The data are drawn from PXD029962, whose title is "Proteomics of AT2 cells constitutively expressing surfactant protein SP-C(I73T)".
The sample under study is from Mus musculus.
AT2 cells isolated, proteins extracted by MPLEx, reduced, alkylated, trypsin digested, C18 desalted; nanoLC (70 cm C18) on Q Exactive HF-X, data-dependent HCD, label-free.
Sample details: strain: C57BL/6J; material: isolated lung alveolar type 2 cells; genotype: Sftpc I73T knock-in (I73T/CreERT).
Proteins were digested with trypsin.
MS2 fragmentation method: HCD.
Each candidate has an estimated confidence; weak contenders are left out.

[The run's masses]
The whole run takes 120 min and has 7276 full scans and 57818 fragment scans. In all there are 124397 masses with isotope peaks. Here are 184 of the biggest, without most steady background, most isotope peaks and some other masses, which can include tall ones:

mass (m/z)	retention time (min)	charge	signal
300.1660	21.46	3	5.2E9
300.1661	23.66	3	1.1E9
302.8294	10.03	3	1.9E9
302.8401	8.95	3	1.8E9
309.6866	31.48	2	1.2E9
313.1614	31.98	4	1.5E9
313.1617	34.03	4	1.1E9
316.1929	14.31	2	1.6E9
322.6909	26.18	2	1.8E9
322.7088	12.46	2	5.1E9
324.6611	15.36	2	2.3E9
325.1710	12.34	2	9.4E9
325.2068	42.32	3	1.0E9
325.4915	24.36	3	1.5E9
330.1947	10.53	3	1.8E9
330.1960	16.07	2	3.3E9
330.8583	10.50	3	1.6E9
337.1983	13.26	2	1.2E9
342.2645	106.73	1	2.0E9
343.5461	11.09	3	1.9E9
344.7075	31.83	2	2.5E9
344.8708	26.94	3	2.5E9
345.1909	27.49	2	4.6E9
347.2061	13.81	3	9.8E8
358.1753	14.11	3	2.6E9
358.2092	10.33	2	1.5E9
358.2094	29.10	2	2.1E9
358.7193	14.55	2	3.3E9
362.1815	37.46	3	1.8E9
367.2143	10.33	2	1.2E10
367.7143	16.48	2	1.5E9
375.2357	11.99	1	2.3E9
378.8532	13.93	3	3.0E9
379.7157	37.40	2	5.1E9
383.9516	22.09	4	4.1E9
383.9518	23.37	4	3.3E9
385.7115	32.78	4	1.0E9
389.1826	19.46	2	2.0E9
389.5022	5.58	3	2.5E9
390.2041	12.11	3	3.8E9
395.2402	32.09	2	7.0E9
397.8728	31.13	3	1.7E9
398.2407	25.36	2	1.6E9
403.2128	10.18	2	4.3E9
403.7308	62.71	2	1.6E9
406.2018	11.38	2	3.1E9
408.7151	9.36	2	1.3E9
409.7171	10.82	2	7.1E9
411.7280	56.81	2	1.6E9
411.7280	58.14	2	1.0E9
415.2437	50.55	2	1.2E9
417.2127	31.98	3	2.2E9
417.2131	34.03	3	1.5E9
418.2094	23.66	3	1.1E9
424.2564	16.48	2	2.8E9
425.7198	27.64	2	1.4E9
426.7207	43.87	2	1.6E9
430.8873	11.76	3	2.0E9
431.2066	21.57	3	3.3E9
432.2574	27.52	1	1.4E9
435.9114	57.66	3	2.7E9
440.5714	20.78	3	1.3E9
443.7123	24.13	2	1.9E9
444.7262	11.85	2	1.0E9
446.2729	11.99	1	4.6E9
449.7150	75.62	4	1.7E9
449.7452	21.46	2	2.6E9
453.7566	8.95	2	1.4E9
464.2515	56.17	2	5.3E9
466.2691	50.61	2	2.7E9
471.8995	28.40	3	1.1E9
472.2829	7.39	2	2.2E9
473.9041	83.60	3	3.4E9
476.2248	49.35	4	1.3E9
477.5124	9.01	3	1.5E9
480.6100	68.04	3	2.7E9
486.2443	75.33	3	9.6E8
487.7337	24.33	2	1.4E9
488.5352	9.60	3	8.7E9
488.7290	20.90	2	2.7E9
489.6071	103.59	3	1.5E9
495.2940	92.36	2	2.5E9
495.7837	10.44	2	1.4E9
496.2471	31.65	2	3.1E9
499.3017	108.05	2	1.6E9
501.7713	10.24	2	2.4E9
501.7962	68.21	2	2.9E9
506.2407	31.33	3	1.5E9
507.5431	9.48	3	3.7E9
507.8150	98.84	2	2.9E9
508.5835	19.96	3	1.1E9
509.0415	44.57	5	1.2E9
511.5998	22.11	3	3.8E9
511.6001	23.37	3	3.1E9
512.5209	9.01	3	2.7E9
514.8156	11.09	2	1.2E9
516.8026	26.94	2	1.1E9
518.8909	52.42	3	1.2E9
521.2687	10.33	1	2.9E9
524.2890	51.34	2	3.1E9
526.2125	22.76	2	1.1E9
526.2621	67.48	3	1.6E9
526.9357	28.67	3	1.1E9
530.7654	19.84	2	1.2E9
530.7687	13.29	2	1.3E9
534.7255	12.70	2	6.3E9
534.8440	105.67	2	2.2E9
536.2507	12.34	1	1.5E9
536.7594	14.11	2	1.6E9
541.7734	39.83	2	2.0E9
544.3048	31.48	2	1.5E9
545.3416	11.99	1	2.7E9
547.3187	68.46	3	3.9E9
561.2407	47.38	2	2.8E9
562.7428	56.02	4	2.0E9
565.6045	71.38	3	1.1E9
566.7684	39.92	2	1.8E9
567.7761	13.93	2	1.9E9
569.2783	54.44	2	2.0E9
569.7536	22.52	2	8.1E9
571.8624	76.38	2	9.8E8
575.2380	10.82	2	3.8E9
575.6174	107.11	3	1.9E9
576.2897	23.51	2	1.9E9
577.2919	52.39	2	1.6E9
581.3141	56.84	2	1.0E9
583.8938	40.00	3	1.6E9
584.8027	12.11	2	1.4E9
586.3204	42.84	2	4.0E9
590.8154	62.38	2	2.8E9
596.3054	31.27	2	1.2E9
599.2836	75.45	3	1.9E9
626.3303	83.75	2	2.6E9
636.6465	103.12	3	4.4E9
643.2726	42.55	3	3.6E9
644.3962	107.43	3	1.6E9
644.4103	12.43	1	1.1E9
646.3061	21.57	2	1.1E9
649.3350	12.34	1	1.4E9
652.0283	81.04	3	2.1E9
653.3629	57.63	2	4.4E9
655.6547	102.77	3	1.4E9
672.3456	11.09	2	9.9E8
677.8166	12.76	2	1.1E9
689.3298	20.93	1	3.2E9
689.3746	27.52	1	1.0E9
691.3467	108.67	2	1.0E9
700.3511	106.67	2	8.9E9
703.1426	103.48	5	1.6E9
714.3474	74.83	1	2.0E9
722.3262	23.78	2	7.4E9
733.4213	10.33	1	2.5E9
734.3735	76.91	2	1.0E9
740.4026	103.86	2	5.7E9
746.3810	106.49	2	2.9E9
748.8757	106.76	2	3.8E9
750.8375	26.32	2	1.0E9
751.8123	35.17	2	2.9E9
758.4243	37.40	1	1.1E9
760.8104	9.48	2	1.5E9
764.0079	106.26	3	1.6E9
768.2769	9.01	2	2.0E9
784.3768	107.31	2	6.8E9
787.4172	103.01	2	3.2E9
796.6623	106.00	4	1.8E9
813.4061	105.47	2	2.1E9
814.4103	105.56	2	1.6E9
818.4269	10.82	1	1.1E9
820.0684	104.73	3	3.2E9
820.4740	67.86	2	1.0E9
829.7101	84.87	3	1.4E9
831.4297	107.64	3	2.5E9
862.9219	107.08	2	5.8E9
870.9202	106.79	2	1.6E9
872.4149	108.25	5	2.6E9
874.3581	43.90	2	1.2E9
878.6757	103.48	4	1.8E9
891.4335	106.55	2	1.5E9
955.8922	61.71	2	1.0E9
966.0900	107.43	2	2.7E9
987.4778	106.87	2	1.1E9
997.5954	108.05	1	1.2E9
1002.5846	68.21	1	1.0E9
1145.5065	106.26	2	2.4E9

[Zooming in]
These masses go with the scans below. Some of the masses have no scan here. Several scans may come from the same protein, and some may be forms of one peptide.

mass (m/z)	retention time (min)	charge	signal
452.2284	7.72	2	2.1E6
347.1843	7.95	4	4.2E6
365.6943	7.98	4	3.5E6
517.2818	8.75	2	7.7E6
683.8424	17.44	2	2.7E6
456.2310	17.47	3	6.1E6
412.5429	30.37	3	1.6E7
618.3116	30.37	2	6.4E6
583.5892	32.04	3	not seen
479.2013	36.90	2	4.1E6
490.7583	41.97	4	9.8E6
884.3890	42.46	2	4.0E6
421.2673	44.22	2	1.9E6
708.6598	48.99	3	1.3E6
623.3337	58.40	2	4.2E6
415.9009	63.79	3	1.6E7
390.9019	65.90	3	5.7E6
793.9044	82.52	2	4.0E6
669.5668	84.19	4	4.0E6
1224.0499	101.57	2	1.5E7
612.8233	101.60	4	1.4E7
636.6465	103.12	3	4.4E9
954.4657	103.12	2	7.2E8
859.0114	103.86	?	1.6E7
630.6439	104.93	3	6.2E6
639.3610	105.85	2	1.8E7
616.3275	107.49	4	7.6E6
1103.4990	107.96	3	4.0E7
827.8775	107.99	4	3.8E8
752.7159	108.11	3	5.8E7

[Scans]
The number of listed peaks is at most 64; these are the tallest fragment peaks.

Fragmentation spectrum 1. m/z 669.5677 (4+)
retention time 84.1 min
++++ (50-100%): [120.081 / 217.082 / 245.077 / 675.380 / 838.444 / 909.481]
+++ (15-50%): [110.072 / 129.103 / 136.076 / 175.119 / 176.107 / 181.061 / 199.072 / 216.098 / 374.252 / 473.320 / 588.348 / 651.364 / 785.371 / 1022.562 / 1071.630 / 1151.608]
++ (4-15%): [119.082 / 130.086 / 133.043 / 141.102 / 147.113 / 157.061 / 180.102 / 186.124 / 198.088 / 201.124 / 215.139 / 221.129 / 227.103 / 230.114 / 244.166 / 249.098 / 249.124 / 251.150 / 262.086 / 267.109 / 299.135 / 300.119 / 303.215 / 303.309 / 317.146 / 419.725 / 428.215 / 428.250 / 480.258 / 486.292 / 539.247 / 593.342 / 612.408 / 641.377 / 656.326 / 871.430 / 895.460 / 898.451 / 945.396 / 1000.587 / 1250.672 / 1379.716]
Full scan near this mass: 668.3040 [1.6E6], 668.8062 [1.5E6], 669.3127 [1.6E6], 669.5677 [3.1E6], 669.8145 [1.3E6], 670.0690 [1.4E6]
Fragment assignments: nothing assigned
ID: unassigned

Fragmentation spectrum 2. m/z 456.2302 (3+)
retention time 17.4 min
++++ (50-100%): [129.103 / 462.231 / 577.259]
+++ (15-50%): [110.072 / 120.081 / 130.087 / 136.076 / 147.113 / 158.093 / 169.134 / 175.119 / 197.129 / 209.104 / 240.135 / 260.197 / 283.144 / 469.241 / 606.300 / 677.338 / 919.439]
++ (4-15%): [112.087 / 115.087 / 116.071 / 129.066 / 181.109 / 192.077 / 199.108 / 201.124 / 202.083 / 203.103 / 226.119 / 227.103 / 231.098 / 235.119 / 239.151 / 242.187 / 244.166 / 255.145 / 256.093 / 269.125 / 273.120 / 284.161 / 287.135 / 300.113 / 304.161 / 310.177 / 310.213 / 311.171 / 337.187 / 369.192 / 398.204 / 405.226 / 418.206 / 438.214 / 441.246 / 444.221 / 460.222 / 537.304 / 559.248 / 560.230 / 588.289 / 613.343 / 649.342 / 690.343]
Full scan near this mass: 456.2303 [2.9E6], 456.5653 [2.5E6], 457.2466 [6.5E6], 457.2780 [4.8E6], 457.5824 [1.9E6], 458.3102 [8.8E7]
Fragment assignments: {"110.072": "imm. H", "112.087": "imm. R-NH3", "158.093": "y1-NH3", "169.134": "internal PV-CO", "175.119": "y1", "181.109": "a2", "197.129": "internal PV", "202.083": "internal SN", "203.103": "internal TE-CO", "209.104": "b2", "231.098": "internal TE", "235.119": "internal HP", "273.120": "internal SNA", "284.161": "internal PVS", "287.135": "y2-NH3", "304.161": "y2", "398.204": "internal PVSN", "405.226": "b4", "438.214": "y8++", "444.221": "y4-H2O", "462.231": "y4", "469.241": "internal PVSNA", "559.248": "y5-H2O", "560.230": "y5-NH3", "577.259": "y5", "588.289": "b6-H2O", "606.300": "b6", "649.342": "a7", "677.338": "b7", "690.343": "y6"}
ID: AHPVSNAIDGTER, secure

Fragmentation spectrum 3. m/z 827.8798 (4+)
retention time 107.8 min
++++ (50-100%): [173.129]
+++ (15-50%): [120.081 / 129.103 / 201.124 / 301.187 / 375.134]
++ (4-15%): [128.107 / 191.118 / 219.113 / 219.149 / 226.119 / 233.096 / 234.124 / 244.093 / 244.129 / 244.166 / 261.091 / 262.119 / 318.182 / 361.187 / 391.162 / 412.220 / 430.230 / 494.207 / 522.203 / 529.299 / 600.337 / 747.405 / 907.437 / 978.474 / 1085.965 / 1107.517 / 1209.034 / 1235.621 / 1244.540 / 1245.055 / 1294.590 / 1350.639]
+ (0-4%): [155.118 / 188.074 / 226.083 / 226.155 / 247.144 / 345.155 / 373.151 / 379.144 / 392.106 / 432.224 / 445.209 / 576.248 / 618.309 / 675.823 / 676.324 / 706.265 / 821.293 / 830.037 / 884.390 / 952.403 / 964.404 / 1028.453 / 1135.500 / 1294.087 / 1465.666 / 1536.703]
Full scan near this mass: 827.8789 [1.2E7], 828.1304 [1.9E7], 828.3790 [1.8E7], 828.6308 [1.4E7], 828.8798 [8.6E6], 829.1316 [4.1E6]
Fragment assignments: {"120.081": "imm. F", "129.103": "y1-H2O", "173.129": "a2", "191.118": "internal AF-CO", "201.124": "b2", "219.113": "internal AF", "219.149": "internal FV-CO", "226.083": "internal EN-H2O", "226.155": "y2-H2O", "233.096": "internal ME-CO", "234.124": "internal NF-CO", "244.093": "internal EN", "244.129": "internal DK", "244.166": "y2", "247.144": "internal FV", "261.091": "internal ME", "262.119": "internal NF", "301.187": "y3", "318.182": "internal FVA", "361.187": "internal NFV", "373.151": "internal ENF-H2O", "375.134": "internal MEN", "379.144": "internal AC[Carbamidomethyl]F", "391.162": "internal ENF", "392.106": "internal C[Carbamidomethyl]C[Carbamidomethyl]A", "412.220": "y4-H2O", "430.230": "y4", "432.224": "internal NFVA", "522.203": "internal MENF", "529.299": "y5", "600.337": "y6", "618.309": "y11++", "675.823": "y12++", "676.324": "y12++ M+1", "747.405": "y7", "830.037": "y22+++", "884.390": "y16++", "907.437": "y8", "964.404": "y17++", "978.474": "y9", "1028.453": "y18++", "1085.965": "y19++", "1107.517": "y10", "1135.500": "y20++", "1209.034": "y21++", "1235.621": "y11", "1294.087": "y23++", "1294.590": "y23++ M+1", "1350.639": "y12", "1465.666": "y13", "1536.703": "y14"}
ID: TVMENFVAFVDKC[Carbamidomethyl]C[Carbamidomethyl]AADDKEAC[Carbamidomethyl]FAVEGPK, secure

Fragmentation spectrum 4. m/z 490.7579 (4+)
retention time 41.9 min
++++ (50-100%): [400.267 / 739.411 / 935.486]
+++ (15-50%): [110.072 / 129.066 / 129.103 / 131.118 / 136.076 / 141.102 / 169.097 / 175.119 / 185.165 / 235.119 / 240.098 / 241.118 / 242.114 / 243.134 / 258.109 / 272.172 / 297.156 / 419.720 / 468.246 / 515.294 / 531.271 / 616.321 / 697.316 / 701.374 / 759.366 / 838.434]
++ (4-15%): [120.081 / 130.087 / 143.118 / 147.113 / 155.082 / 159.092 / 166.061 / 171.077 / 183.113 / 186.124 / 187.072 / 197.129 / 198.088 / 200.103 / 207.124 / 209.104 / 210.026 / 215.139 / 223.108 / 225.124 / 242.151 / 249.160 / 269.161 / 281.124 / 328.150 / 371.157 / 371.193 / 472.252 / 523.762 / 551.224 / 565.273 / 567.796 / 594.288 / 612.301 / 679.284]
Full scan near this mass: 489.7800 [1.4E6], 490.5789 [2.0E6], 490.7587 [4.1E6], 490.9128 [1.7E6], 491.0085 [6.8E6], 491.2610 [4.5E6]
Fragment assignments: {"110.072": "imm. H", "141.102": "internal PA-CO", "159.092": "imm. W", "169.097": "internal PA", "175.119": "y1", "197.129": "internal VP", "200.103": "internal AQ", "207.124": "internal PH-CO", "215.139": "a2", "225.124": "b2-H2O", "235.119": "internal PH", "240.098": "internal EQ-H2O", "243.134": "b2", "258.109": "internal EQ", "272.172": "y2", "297.156": "internal PAQ", "371.193": "b3", "400.267": "y3", "419.720": "y6++", "468.246": "y7++", "515.294": "y4", "523.762": "y8-NH3++", "531.271": "internal PAQPH", "567.796": "y9++", "612.301": "b6-H2O", "616.321": "y10++", "701.374": "y5", "838.434": "y6", "935.486": "y7"}
ID: LEQSTAVPAQPHWDKPR, secure

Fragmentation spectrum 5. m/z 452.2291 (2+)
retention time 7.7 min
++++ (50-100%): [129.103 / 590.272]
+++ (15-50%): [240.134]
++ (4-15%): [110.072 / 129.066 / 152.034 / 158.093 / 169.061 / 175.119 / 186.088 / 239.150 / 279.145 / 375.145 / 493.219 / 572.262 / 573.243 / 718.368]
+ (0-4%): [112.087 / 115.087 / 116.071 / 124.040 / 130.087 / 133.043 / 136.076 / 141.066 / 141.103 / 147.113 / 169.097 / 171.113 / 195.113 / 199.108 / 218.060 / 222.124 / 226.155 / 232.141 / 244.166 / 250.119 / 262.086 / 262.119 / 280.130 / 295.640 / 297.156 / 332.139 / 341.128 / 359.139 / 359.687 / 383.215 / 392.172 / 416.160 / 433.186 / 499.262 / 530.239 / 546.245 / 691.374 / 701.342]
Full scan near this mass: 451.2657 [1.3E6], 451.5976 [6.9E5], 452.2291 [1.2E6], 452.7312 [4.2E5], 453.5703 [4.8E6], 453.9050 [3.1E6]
Fragment assignments: {"112.087": "imm. R-NH3", "133.043": "imm. C(cam)", "158.093": "a2", "169.061": "b2-NH3", "171.113": "internal PT-CO", "175.119": "y1", "186.088": "b2", "199.108": "internal PT", "218.060": "internal C[Carbamidomethyl]G", "226.155": "internal KP", "232.141": "y2", "262.086": "internal TC[Carbamidomethyl]", "295.640": "y5++", "297.156": "b3-NH3", "341.128": "internal PTC[Carbamidomethyl]-H2O", "359.139": "internal PTC[Carbamidomethyl]", "359.687": "y6++", "375.145": "y3-NH3", "392.172": "y3", "416.160": "internal PTC[Carbamidomethyl]G", "493.219": "y4", "572.262": "y5-H2O", "573.243": "y5-NH3", "590.272": "y5", "701.342": "y6-NH3", "718.368": "y6"}
ID: GQKPTC[Carbamidomethyl]GR, secure

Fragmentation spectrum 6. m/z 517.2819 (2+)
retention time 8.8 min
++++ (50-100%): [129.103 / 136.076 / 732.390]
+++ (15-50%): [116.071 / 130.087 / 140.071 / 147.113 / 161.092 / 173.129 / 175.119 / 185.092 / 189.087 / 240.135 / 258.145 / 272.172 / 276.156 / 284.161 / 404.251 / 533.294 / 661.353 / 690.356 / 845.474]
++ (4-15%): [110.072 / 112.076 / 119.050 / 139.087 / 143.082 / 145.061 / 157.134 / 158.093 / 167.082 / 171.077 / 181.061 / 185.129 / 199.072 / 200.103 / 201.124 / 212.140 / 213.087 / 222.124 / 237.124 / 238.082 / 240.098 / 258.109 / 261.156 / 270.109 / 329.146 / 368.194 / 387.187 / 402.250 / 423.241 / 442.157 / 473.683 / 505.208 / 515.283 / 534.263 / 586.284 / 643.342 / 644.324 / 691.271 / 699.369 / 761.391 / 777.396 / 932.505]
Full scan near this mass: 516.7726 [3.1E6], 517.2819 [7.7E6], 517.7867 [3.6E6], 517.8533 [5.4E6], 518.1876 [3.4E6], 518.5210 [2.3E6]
Fragment assignments: {"129.103": "y1-H2O", "130.087": "y1-NH3", "147.113": "y1", "161.092": "a2", "171.077": "b2-H2O", "189.087": "b2", "258.145": "y2-H2O", "276.156": "y2", "284.161": "b3-H2O", "329.146": "internal AQE", "387.187": "internal EKE", "404.251": "y3", "423.241": "y7++", "515.283": "y4-H2O", "533.294": "y4", "643.342": "y5-H2O", "644.324": "y5-NH3", "661.353": "y5", "732.390": "y6", "845.474": "y7", "932.505": "y8"}
ID: TSLAQEKEK, secure

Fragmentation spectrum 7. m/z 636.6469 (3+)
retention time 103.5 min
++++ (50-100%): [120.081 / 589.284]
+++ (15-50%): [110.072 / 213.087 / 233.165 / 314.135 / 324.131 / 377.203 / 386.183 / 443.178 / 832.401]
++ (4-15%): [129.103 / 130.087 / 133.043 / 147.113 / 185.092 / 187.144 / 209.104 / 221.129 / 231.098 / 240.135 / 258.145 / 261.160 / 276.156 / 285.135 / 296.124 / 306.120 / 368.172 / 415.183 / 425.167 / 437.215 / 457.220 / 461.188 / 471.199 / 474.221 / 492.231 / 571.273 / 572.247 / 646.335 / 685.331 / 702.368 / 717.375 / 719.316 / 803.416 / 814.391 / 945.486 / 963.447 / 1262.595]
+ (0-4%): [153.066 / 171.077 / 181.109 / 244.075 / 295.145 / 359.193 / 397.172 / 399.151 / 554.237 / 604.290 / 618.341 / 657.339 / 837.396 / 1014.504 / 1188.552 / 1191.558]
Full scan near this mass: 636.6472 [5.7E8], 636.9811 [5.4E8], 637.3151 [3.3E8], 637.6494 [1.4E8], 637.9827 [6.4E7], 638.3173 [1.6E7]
Fragment assignments: {"110.072": "imm. H", "120.081": "imm. F", "129.103": "y1-H2O", "130.087": "y1-NH3", "133.043": "imm. C(cam)", "147.113": "y1", "181.109": "internal HA-CO", "185.092": "internal PD-CO", "209.104": "internal HA", "213.087": "internal PD", "231.098": "internal TE", "233.165": "a2", "258.145": "y2-H2O", "261.160": "b2", "276.156": "y2", "285.135": "internal FH", "295.145": "y5++", "296.124": "internal PDT-H2O", "314.135": "internal PDT", "324.131": "internal HAD", "359.193": "b6++", "368.172": "internal TFH-H2O", "377.203": "y3", "386.183": "internal TFH", "437.215": "internal HADI", "443.178": "internal PDTE", "457.220": "internal TFHA", "471.199": "internal FHAD", "474.221": "y4-H2O", "492.231": "y4", "571.273": "y5-H2O", "589.284": "y5", "618.341": "a5", "646.335": "b5", "702.368": "y6", "717.375": "b6", "803.416": "y7", "814.391": "b7-H2O", "832.401": "b7", "945.486": "b8", "963.447": "y8", "1188.552": "b10-H2O", "1191.558": "y10", "1262.595": "y11"}
ID: LFTFHADIC[Carbamidomethyl]TLPDTEK, secure

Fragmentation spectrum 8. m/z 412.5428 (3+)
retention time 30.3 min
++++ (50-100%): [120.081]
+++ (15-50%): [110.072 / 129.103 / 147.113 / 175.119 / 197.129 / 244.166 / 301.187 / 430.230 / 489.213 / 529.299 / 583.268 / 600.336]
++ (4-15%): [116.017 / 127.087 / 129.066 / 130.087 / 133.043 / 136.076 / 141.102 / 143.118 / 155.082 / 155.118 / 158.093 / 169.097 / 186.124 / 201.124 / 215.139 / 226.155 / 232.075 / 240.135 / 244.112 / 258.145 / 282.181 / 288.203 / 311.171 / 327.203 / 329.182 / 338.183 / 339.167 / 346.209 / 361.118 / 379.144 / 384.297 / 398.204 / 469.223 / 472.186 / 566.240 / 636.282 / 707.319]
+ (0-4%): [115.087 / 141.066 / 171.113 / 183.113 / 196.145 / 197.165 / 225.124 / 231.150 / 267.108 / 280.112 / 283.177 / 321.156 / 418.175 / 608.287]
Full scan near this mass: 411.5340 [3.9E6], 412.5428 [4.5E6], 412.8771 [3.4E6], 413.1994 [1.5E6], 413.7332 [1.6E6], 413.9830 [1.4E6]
Against scan 3, this peptide measures about 2072.88 Da lighter. The peaks in common include scan 3's y2, y3, y4, y5 and y6.
Fragment assignments: {"120.081": "imm. F", "127.087": "internal GP-CO", "129.103": "y1-H2O", "130.087": "y1-NH3", "133.043": "imm. C(cam)", "143.118": "internal AV-CO", "147.113": "y1", "155.082": "internal GP", "171.113": "internal AV", "226.155": "y2-H2O", "232.075": "internal AC[Carbamidomethyl]", "240.135": "b2-H2O", "244.166": "y2", "258.145": "b2", "283.177": "y3-H2O", "301.187": "y3", "311.171": "b3-H2O", "329.182": "b3", "361.118": "internal EAC[Carbamidomethyl]", "379.144": "internal AC[Carbamidomethyl]F", "430.230": "y4", "472.186": "b4-NH3", "489.213": "b4", "529.299": "y5", "600.336": "y6", "608.287": "a5", "636.282": "b5", "707.319": "b6"}
ID: KEAC[Carbamidomethyl]FAVEGPK, secure

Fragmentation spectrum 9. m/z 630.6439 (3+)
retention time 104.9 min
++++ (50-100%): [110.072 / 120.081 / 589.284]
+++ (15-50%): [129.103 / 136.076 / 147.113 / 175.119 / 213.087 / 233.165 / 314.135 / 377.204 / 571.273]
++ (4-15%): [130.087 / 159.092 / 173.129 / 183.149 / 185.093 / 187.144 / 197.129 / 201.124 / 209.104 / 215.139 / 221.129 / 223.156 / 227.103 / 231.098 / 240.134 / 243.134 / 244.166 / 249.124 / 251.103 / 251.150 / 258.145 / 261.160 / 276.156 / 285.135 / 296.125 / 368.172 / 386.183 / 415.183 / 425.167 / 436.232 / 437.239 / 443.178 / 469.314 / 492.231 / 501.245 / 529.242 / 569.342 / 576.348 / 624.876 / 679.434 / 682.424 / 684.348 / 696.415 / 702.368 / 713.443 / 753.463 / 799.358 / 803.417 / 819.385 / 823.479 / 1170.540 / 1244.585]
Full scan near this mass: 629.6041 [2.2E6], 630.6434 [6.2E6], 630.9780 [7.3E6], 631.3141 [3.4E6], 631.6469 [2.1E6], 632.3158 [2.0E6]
Relative to scan 7, this peptide measures about 18.01 Da lighter. Shared peaks include scan 7's b2, y1, y2, y3, y4, y5, y6 and y7. Moved by the same mass: scan 7's y11 to 1244.585.
Fragment assignments: {"110.072": "imm. H", "120.081": "imm. F", "129.103": "y1-H2O", "130.087": "y1-NH3", "147.113": "y1", "185.093": "internal PD-CO", "187.144": "internal TL-CO", "197.129": "internal TL-H2O", "209.104": "internal HA", "213.087": "internal PD", "215.139": "internal TL", "221.129": "internal FT-CO", "231.098": "internal TE", "233.165": "a2", "249.124": "internal FT", "258.145": "y2-H2O", "261.160": "b2", "276.156": "y2", "285.135": "internal FH", "296.125": "internal PDT-H2O", "314.135": "internal PDT", "368.172": "internal TFH-H2O", "377.204": "y3", "386.183": "internal TFH", "443.178": "internal PDTE", "492.231": "y4", "571.273": "y5-H2O", "589.284": "y5", "702.368": "y6", "803.417": "y7", "1170.540": "b10-H2O", "1244.585": "y11"}
ID: LFTFHAD[Dehydrated]IC[Carbamidomethyl]TLPDTEK, favoured; or LFT[Dehydrated]FHADIC[Carbamidomethyl]TLPDTEK, outside chance
The fragments leave the site open.

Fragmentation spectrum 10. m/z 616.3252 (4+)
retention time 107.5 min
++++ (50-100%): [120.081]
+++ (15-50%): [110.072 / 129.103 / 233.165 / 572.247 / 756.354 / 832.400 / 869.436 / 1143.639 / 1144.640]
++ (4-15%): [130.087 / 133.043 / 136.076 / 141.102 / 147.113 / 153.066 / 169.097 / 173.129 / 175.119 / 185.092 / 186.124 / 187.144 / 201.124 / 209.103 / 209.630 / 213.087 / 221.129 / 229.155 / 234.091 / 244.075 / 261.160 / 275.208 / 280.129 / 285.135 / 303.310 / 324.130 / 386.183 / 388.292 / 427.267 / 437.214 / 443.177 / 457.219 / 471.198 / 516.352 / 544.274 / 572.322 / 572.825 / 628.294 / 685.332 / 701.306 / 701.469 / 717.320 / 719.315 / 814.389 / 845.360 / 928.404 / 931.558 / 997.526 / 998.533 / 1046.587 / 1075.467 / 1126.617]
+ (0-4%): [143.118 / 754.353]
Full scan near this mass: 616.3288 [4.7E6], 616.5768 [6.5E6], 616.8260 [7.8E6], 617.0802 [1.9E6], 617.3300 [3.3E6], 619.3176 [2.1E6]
Against scan 7, this peptide measures about 554.35 Da heavier. Shared peaks include scan 7's b2, b7 and y1. Shifted by that mass, divided by the ion's charge: scan 7's y3 to 931.558 (y7 here), y4 to 1046.587 (y8 here), y5 to 1143.639 (y9 here), y5++ to 572.322 (y9++ here).
Fragment assignments: {"110.072": "imm. H", "120.081": "imm. F", "129.103": "y1-H2O", "130.087": "y1-NH3", "133.043": "imm. C(cam)", "147.113": "y1", "185.092": "internal PD-CO", "209.103": "internal HA", "213.087": "internal PD", "233.165": "a2", "261.160": "b2", "275.208": "y2", "285.135": "internal FH", "324.130": "internal HAD", "386.183": "internal TFH", "388.292": "y3", "427.267": "internal K[Carbamidomethyl]QI", "437.214": "internal HADI", "443.177": "internal PDTE", "457.219": "internal TFHA", "471.198": "internal FHAD", "516.352": "y4", "544.274": "internal TEK[Carbamidomethyl]Q", "572.322": "y9++", "572.825": "y9++ M+1", "628.294": "internal PDTEK[Carbamidomethyl]", "701.469": "y5", "756.354": "internal PDTEK[Carbamidomethyl]Q", "814.389": "b7-H2O", "832.400": "b7", "931.558": "y7", "1046.587": "y8", "1126.617": "y9-NH3", "1143.639": "y9", "1144.640": "y9 M+1"}
ID: LFTFHADIC[Carbamidomethyl]TLPDTEK[Carbamidomethyl]QIKK, favoured

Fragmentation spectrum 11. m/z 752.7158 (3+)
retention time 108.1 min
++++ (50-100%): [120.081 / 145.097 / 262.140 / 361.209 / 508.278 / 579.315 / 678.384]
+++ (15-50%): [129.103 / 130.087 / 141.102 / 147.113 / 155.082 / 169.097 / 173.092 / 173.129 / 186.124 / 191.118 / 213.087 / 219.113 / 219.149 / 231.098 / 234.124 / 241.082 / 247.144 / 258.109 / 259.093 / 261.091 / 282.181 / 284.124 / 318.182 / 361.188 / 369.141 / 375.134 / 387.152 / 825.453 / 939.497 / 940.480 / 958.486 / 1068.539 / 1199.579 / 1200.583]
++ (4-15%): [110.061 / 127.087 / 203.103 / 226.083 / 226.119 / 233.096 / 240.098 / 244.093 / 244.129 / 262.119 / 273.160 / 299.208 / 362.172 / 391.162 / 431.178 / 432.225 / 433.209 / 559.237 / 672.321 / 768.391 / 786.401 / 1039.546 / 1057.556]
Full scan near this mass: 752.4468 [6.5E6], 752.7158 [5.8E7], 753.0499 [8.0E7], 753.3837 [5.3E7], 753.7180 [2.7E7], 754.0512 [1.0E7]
Fragment assignments: {"120.081": "imm. F", "129.103": "y1-H2O", "130.087": "y1-NH3", "145.097": "a2", "147.113": "y1", "155.082": "b2-H2O", "173.092": "b2", "191.118": "internal AF-CO", "203.103": "internal TE-CO", "213.087": "internal TE-H2O", "219.113": "internal AF", "219.149": "internal FV-CO", "226.083": "internal EN-H2O", "231.098": "internal TE", "233.096": "internal ME-CO", "234.124": "internal NF-CO", "240.098": "internal EQ-H2O", "241.082": "internal EE-H2O", "244.093": "internal EN", "244.129": "y2-H2O", "247.144": "internal FV", "258.109": "internal EQ", "259.093": "internal EE", "261.091": "internal ME", "262.119": "internal NF", "262.140": "y2", "284.124": "b3-H2O", "299.208": "internal LK[Carbamidomethyl]", "318.182": "internal FVA", "361.188": "internal NFV", "361.209": "y3", "362.172": "internal FVD", "369.141": "internal EEQ-H2O", "375.134": "internal MEN", "387.152": "internal EEQ", "391.162": "internal ENF", "431.178": "b4", "432.225": "internal NFVA", "433.209": "internal AFVD", "508.278": "y4", "559.237": "b5", "579.315": "y5", "672.321": "b6", "678.384": "y6", "825.453": "y7", "939.497": "y8", "940.480": "b8-H2O", "958.486": "b8", "1039.546": "b9-H2O", "1057.556": "b9", "1068.539": "y9", "1199.579": "y10", "1200.583": "y10 M+1"}
ID: ATEEQLK[Carbamidomethyl]TVMENFVAFVDK, favoured

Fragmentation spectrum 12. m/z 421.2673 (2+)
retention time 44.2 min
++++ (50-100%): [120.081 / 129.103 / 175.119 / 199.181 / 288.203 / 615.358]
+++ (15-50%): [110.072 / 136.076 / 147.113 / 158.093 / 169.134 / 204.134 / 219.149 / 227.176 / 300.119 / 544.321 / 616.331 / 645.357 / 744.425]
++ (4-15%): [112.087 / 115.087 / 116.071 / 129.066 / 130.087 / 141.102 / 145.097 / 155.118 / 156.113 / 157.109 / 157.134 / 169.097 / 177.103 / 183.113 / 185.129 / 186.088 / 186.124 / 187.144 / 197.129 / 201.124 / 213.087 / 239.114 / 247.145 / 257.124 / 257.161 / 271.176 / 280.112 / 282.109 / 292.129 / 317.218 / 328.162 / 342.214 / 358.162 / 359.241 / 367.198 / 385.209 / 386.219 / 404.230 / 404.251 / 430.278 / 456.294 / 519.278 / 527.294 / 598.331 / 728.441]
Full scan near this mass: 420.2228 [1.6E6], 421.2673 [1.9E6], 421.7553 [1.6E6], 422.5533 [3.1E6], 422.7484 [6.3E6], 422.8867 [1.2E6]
Fragment assignments: {"112.087": "imm. R-NH3", "157.109": "y1-H2O", "157.134": "internal LA-CO", "158.093": "y1-NH3", "175.119": "y1", "185.129": "internal LA", "186.088": "internal AN", "199.181": "a2", "227.176": "b2", "257.124": "internal ANA", "271.176": "y2-NH3", "288.203": "y2", "328.162": "internal ANAA", "342.214": "y3-NH3", "359.241": "y3", "430.278": "y4", "527.294": "y5-NH3", "544.321": "y5", "598.331": "y6-NH3", "615.358": "y6", "728.441": "y7"}
ID: LLANAALR, secure

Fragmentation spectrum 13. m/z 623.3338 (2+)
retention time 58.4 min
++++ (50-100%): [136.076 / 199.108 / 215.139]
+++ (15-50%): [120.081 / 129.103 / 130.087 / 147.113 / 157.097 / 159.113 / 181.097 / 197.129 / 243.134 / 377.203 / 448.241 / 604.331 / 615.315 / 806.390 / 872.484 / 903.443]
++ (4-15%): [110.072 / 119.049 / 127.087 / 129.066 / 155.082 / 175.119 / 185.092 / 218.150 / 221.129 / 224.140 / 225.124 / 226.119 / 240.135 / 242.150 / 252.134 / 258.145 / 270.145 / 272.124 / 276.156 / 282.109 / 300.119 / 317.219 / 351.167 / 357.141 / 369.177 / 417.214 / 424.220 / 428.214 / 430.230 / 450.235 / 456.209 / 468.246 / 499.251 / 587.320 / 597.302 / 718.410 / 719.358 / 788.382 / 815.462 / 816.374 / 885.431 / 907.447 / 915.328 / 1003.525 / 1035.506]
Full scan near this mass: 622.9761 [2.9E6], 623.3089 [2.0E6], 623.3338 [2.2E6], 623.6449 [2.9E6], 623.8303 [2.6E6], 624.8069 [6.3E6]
Fragment assignments: {"129.103": "y1-H2O", "130.087": "y1-NH3", "147.113": "y1", "215.139": "a2", "218.150": "y2", "225.124": "b2-H2O", "243.134": "b2", "317.219": "y3", "499.251": "internal PSNSL", "718.410": "y7", "815.462": "y8", "872.484": "y9", "1003.525": "y10"}
ID: ELMGPSNSLVAK, secure

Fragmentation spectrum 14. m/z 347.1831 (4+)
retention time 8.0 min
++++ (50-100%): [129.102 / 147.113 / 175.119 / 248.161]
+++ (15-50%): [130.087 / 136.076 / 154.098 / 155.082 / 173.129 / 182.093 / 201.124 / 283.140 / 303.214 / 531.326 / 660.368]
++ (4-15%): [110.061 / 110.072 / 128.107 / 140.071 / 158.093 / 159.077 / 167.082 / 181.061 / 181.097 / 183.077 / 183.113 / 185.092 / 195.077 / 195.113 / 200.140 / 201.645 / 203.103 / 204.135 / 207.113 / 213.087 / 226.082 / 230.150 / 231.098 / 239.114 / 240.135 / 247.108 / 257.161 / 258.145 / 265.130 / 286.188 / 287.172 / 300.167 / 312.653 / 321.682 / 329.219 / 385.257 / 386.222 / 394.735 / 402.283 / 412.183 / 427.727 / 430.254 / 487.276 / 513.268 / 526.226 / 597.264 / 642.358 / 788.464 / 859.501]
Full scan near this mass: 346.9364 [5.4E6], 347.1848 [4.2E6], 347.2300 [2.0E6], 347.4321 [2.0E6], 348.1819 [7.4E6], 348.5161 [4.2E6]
Fragment assignments: {"155.082": "a2", "158.093": "y1-NH3", "175.119": "y1", "183.077": "b2", "201.645": "y3++", "257.161": "y4-H2O++", "286.188": "y2-NH3", "287.172": "y7+++", "303.214": "y2", "321.682": "y5-H2O++", "385.257": "y3-NH3", "386.222": "y6-NH3++", "394.735": "y6++", "402.283": "y3", "430.254": "y7++", "487.276": "y8++", "531.326": "y4", "642.358": "y5-H2O", "660.368": "y5", "788.464": "y6", "859.501": "y7"}
ID: [Gln->pyro-Glu]-QATENAKEEVKR, secure

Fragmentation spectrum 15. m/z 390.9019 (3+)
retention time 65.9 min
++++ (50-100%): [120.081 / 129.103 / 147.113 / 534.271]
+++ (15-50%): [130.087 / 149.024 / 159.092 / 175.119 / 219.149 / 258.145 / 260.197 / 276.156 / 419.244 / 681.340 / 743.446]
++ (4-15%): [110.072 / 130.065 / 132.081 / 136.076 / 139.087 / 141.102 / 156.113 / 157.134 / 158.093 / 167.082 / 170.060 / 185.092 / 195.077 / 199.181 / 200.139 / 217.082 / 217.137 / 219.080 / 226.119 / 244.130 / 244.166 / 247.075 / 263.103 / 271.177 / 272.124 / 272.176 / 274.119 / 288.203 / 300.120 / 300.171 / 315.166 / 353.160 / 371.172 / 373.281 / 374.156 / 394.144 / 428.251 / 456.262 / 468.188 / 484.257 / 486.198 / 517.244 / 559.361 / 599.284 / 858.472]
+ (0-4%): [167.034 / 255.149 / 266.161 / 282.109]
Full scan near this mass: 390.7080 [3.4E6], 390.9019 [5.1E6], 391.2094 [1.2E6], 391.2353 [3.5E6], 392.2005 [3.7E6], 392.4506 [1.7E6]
Fragment assignments: {"129.103": "y1-H2O", "130.087": "y1-NH3", "147.113": "y1", "157.134": "a2", "159.092": "imm. W", "260.197": "y2", "282.109": "internal DPS-H2O", "300.120": "internal DPS", "315.166": "internal AKD", "353.160": "internal PSW-H2O", "371.172": "internal PSW", "373.281": "y3", "428.251": "b4", "484.257": "internal PSWI", "486.198": "internal DPSW", "559.361": "y4", "743.446": "y6", "858.472": "y7"}
ID: IAKDPSWIIK, secure

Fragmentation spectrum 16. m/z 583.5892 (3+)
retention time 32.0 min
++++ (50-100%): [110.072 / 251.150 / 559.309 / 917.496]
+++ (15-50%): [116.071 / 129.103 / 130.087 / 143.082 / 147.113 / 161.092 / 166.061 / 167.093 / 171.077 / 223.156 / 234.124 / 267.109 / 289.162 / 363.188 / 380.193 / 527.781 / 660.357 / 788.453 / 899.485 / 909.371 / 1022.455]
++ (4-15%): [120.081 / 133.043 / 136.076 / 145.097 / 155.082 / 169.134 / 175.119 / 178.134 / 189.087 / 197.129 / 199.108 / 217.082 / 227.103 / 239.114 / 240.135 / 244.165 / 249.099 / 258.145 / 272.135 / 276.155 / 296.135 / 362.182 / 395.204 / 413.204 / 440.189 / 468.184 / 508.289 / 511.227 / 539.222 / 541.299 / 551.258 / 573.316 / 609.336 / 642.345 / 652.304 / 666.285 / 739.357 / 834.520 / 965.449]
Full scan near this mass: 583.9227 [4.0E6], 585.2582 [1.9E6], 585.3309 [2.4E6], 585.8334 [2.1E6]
Fragment assignments: nothing assigned
ID: unknown

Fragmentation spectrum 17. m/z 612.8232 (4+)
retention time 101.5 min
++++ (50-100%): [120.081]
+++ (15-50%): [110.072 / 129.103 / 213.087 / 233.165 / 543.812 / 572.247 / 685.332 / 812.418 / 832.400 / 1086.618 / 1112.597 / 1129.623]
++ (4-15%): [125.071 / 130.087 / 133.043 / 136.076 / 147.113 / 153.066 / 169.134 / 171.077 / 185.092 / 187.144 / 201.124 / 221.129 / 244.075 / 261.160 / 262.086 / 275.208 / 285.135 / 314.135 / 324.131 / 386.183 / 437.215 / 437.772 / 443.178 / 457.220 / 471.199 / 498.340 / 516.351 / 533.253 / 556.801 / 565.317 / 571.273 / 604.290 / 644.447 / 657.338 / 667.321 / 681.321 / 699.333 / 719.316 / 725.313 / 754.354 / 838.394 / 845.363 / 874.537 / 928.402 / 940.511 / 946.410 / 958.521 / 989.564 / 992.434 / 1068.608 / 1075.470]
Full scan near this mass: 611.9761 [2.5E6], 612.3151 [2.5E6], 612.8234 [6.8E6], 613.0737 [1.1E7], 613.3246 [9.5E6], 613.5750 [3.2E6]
Fragment assignments: nothing assigned
ID: none found

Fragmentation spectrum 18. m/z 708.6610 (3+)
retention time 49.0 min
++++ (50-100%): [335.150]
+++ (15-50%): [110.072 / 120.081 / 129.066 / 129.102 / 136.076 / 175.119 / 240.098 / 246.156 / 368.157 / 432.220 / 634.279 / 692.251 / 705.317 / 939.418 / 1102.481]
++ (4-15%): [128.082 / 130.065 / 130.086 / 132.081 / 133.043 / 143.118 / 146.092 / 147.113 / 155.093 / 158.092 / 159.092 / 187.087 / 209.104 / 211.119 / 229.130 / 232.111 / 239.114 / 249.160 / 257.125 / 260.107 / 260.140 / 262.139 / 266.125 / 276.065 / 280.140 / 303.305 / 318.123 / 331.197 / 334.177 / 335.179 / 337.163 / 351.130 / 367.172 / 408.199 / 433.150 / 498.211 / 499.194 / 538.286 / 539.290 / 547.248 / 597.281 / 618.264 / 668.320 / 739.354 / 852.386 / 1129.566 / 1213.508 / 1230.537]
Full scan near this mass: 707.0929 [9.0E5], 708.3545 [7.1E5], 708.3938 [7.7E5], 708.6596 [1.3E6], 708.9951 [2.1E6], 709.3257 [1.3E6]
Fragment assignments: {"110.072": "imm. H", "120.081": "imm. F", "136.076": "imm. Y", "158.092": "y1-NH3", "175.119": "y1", "209.104": "internal AH", "229.130": "a2", "232.111": "internal QM-CO", "239.114": "b2-H2O", "240.098": "b2-NH3", "246.156": "y2", "257.125": "b2", "260.107": "internal QM", "266.125": "internal HQ", "280.140": "internal AAH", "337.163": "internal AHQ", "367.172": "b3-H2O", "368.157": "b3-NH3", "408.199": "internal AAHQ", "432.220": "y4", "498.211": "b4-H2O", "499.194": "b4-NH3", "547.248": "y5", "597.281": "b5-H2O", "634.279": "y6", "668.320": "b6-H2O", "705.317": "y7", "739.354": "b7-H2O", "852.386": "y8", "939.418": "y9", "1102.481": "y10", "1213.508": "y11-NH3", "1230.537": "y11"}
ID: QQQMVAAHQYSFASDGEAR, secure

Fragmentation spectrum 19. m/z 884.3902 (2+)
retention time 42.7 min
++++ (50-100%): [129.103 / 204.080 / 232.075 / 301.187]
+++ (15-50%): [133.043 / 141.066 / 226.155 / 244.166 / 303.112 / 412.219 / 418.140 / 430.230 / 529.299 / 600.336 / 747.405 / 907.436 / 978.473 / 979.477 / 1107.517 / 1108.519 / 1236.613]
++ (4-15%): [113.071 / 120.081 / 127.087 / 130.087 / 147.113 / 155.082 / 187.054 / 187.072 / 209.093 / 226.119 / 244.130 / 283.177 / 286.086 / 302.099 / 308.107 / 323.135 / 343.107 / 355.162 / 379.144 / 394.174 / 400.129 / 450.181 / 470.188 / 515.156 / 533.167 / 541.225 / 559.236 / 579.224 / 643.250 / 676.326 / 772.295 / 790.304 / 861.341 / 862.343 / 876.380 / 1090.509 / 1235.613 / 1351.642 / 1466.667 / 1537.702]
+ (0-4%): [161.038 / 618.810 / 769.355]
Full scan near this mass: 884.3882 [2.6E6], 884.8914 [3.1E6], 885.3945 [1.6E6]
Against scan 8, this peptide measures about 532.16 Da heavier. Shared peaks include scan 8's y1, y2, y3, y4, y5 and y6. Moved by the same mass: that scan's b2 to 790.304 (b7 here), b3 to 861.341 (b8 here).
Fragment assignments: {"120.081": "imm. F", "127.087": "internal GP-CO", "129.103": "y1-H2O", "130.087": "y1-NH3", "133.043": "a1", "147.113": "y1", "155.082": "internal GP", "187.072": "internal AD", "204.080": "a2", "226.155": "y2-H2O", "232.075": "b2", "244.130": "internal DK", "244.166": "y2", "283.177": "y3-H2O", "301.187": "y3", "302.099": "internal ADD", "303.112": "b3", "308.107": "internal C[Carbamidomethyl]F", "379.144": "internal AC[Carbamidomethyl]F", "400.129": "b4-H2O", "412.219": "y4-H2O", "418.140": "b4", "430.230": "y4", "450.181": "internal AC[Carbamidomethyl]FA", "515.156": "b5-H2O", "529.299": "y5", "533.167": "b5", "600.336": "y6", "643.250": "b6-H2O", "747.405": "y7", "772.295": "b7-H2O", "790.304": "b7", "861.341": "b8", "907.436": "y8", "978.473": "y9", "1107.517": "y10", "1235.613": "y11"}
ID: C[Carbamidomethyl]AADDKEAC[Carbamidomethyl]FAVEGPK, secure

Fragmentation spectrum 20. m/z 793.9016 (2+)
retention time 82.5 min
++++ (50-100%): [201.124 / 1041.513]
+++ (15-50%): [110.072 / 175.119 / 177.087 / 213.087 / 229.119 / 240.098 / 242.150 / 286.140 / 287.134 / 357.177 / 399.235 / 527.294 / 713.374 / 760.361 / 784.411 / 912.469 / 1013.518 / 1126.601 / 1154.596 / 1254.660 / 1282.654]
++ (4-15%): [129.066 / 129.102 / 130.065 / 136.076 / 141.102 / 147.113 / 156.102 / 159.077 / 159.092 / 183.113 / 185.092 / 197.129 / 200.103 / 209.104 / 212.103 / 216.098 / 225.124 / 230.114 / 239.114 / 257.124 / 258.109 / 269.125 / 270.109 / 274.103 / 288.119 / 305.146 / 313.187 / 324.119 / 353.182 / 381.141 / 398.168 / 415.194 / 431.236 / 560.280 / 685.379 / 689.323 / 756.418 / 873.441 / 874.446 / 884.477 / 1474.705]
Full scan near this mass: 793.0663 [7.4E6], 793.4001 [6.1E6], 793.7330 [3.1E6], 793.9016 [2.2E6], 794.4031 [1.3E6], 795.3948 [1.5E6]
Fragment assignments: {"159.077": "y2-H2O", "159.092": "imm. W", "177.087": "y2", "287.134": "y3-H2O", "288.119": "y3-NH3", "305.146": "y3", "399.235": "b3", "415.194": "y4-H2O", "527.294": "b4", "685.379": "a5", "713.374": "b5", "756.418": "a6", "784.411": "b6", "884.477": "a7", "912.469": "b7", "1013.518": "a8", "1041.513": "b8", "1126.601": "a9", "1154.596": "b9", "1254.660": "a10", "1282.654": "b10"}
ID: RLEQWAQELQQTG, secure

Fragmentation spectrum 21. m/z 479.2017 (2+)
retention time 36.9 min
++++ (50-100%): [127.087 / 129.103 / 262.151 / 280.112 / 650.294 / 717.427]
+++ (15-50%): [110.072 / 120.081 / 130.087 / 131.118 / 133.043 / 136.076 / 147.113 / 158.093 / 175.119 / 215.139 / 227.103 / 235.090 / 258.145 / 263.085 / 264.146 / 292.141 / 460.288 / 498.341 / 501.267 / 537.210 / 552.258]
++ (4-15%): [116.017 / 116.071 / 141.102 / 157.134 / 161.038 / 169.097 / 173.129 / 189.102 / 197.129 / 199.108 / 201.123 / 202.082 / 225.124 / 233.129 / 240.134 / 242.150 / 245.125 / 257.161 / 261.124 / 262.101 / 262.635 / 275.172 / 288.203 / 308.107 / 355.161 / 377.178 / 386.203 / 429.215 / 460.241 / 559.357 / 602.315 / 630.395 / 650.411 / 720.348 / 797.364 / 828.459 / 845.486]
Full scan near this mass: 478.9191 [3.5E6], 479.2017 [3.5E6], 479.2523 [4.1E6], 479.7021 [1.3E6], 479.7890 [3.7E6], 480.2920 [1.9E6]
Fragment assignments: {"120.081": "imm. F", "133.043": "a1", "158.093": "y1-NH3", "175.119": "y1", "245.125": "y2-NH3", "262.151": "y2", "280.112": "a2", "308.107": "b2", "377.178": "y3", "537.210": "y4", "650.294": "y5", "797.364": "y6"}
ID: C[Carbamidomethyl]FIC[Carbamidomethyl]DSR, uncertain; or C[Carbamidomethyl]FLC[Carbamidomethyl]DSR, uncertain
Leucine and isoleucine cannot be told apart here.
Likely co-fragmented peptide: IQSAVATLR, charge 2, m/z 479.79; its peaks: b2 242.150, y2 288.203, y4 460.288, y5 559.357, y6 630.395, y7 717.427, y8 845.486

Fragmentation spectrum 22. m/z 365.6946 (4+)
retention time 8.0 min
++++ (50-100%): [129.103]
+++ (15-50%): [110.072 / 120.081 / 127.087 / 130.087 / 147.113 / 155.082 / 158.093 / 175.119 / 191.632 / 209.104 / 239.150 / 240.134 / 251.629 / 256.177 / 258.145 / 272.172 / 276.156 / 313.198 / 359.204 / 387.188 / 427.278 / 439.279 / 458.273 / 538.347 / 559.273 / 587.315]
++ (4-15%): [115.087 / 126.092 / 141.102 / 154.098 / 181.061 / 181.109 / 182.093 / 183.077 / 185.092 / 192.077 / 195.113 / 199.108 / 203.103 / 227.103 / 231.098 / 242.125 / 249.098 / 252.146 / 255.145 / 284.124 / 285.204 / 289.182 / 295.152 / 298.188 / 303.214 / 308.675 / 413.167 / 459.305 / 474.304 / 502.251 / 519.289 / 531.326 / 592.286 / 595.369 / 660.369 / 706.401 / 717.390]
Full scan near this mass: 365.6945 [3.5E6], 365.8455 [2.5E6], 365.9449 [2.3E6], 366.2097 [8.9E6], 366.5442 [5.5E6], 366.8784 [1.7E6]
Fragment assignments: {"158.093": "y1-NH3", "175.119": "y1", "182.093": "b2-H2O", "183.077": "b2-NH3", "284.124": "b3-NH3", "285.204": "y2-H2O", "303.214": "y2", "413.167": "b4-NH3", "531.326": "y4", "660.369": "y5"}
ID: QATENAK[Carbamidomethyl]EEVKR, outside chance; or QATENAKE[Carbamidomethyl]EVKR, outside chance
The fragments leave the site open.

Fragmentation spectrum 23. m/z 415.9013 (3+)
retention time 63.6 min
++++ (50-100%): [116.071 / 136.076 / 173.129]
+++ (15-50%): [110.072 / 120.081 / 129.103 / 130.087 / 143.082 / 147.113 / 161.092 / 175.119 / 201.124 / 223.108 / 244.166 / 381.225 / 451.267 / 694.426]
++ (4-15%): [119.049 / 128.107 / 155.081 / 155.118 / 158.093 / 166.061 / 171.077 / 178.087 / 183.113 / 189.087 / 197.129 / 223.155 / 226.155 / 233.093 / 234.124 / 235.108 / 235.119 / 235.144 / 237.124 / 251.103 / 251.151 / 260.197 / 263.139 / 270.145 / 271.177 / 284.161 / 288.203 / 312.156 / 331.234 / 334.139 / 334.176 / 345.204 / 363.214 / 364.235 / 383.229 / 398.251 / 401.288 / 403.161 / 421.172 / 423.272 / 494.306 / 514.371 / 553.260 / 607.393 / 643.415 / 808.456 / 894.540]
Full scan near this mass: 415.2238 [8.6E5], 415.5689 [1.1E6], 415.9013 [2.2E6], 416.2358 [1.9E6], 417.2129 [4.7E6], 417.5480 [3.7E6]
Fragment assignments: {"110.072": "imm. H", "129.103": "y1-H2O", "130.087": "y1-NH3", "136.076": "imm. Y", "147.113": "y1", "161.092": "a2", "171.077": "b2-H2O", "189.087": "b2", "226.155": "y2-H2O", "244.166": "y2", "334.139": "b3-H2O", "363.214": "y3-H2O", "364.235": "internal IIH", "381.225": "y3", "421.172": "b4-H2O", "451.267": "internal SIIH", "494.306": "y4", "607.393": "y5", "694.426": "y6", "894.540": "y8"}
ID: STYSISIIHPK, secure

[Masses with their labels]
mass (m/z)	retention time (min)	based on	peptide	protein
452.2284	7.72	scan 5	GQKPTC[Carbamidomethyl]GR	Ppp1r1b
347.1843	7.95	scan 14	[Gln->pyro-Glu]-QATENAKEEVKR	Eef1g
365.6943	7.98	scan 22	QATENAK[Carbamidomethyl]EEVKR (only a guess)	Eef1g, if the peptide is right
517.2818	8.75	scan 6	TSLAQEKEK	Enpep
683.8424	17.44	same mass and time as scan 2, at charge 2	AHPVSNAIDGTER	Lama5
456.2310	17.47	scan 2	AHPVSNAIDGTER	Lama5
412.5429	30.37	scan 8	KEAC[Carbamidomethyl]FAVEGPK	ALB of Bos taurus, a contaminant
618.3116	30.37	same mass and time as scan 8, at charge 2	KEAC[Carbamidomethyl]FAVEGPK	ALB of Bos taurus, a contaminant
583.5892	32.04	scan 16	unassigned	-
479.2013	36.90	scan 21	C[Carbamidomethyl]FIC[Carbamidomethyl]DSR (I or L uncertain)	Lamb2 (or a close relative)
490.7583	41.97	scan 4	LEQSTAVPAQPHWDKPR	Pitrm1
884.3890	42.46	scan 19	C[Carbamidomethyl]AADDKEAC[Carbamidomethyl]FAVEGPK	ALB of Bos taurus, a contaminant
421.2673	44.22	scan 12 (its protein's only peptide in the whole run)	LLANAALR	Tnks1bp1 (rests on one peptide)
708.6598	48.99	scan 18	QQQMVAAHQYSFASDGEAR	Tns3
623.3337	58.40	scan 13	ELMGPSNSLVAK	Nme5
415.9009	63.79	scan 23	STYSISIIHPK	Enpep
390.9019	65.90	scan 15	IAKDPSWIIK	Pitrm1
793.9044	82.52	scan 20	RLEQWAQELQQTG	Lamb2
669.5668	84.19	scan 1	unassigned	-
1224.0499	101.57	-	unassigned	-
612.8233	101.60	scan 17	unassigned	-
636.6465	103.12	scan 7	LFTFHADIC[Carbamidomethyl]TLPDTEK	ALB of Bos taurus, a contaminant
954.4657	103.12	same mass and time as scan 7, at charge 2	LFTFHADIC[Carbamidomethyl]TLPDTEK	ALB of Bos taurus, a contaminant
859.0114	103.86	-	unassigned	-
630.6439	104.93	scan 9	LFTFHAD[Dehydrated]IC[Carbamidomethyl]TLPDTEK (site uncertain)	ALB of Bos taurus, a contaminant
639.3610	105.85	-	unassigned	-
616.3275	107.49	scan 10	LFTFHADIC[Carbamidomethyl]TLPDTEK[Carbamidomethyl]QIKK (uncertain)	ALB of Bos taurus, a contaminant, if the peptide is right
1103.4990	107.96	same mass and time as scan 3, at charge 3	TVMENFVAFVDKC[Carbamidomethyl]C[Carbamidomethyl]AADDKEAC[Carbamidomethyl]FAVEGPK	ALB of Bos taurus, a contaminant
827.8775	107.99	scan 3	TVMENFVAFVDKC[Carbamidomethyl]C[Carbamidomethyl]AADDKEAC[Carbamidomethyl]FAVEGPK	ALB of Bos taurus, a contaminant
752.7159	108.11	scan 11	ATEEQLK[Carbamidomethyl]TVMENFVAFVDK (uncertain)	ALB of Bos taurus, a contaminant, if the peptide is right

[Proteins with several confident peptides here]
- Scans 3, 7, 8, 9 and 19: 4 peptides of Albumin (ALB, P02769, Bos taurus), a common contaminant. These scans cover residues 529-544 and 569-597 of its 607 residues. Scans 10 and 11 may belong here too.
- Scans 4 and 15: 2 peptides of Presequence protease, mitochondrial (Pitrm1, Q8K411). These scans cover residues 291-307 and 1027-1036 of its 1036 residues.
- Scans 6 and 23: 2 peptides of Glutamyl aminopeptidase (Enpep, P16406). These scans cover residues 233-243 and 801-809 of its 945 residues.
- Scans 20 and 21: 2 peptides of Laminin subunit beta-2 (Lamb2, Q61292). These scans cover residues 91-97 and 1211-1223 of its 1799 residues. 1 of the peptides could also come from a close relative.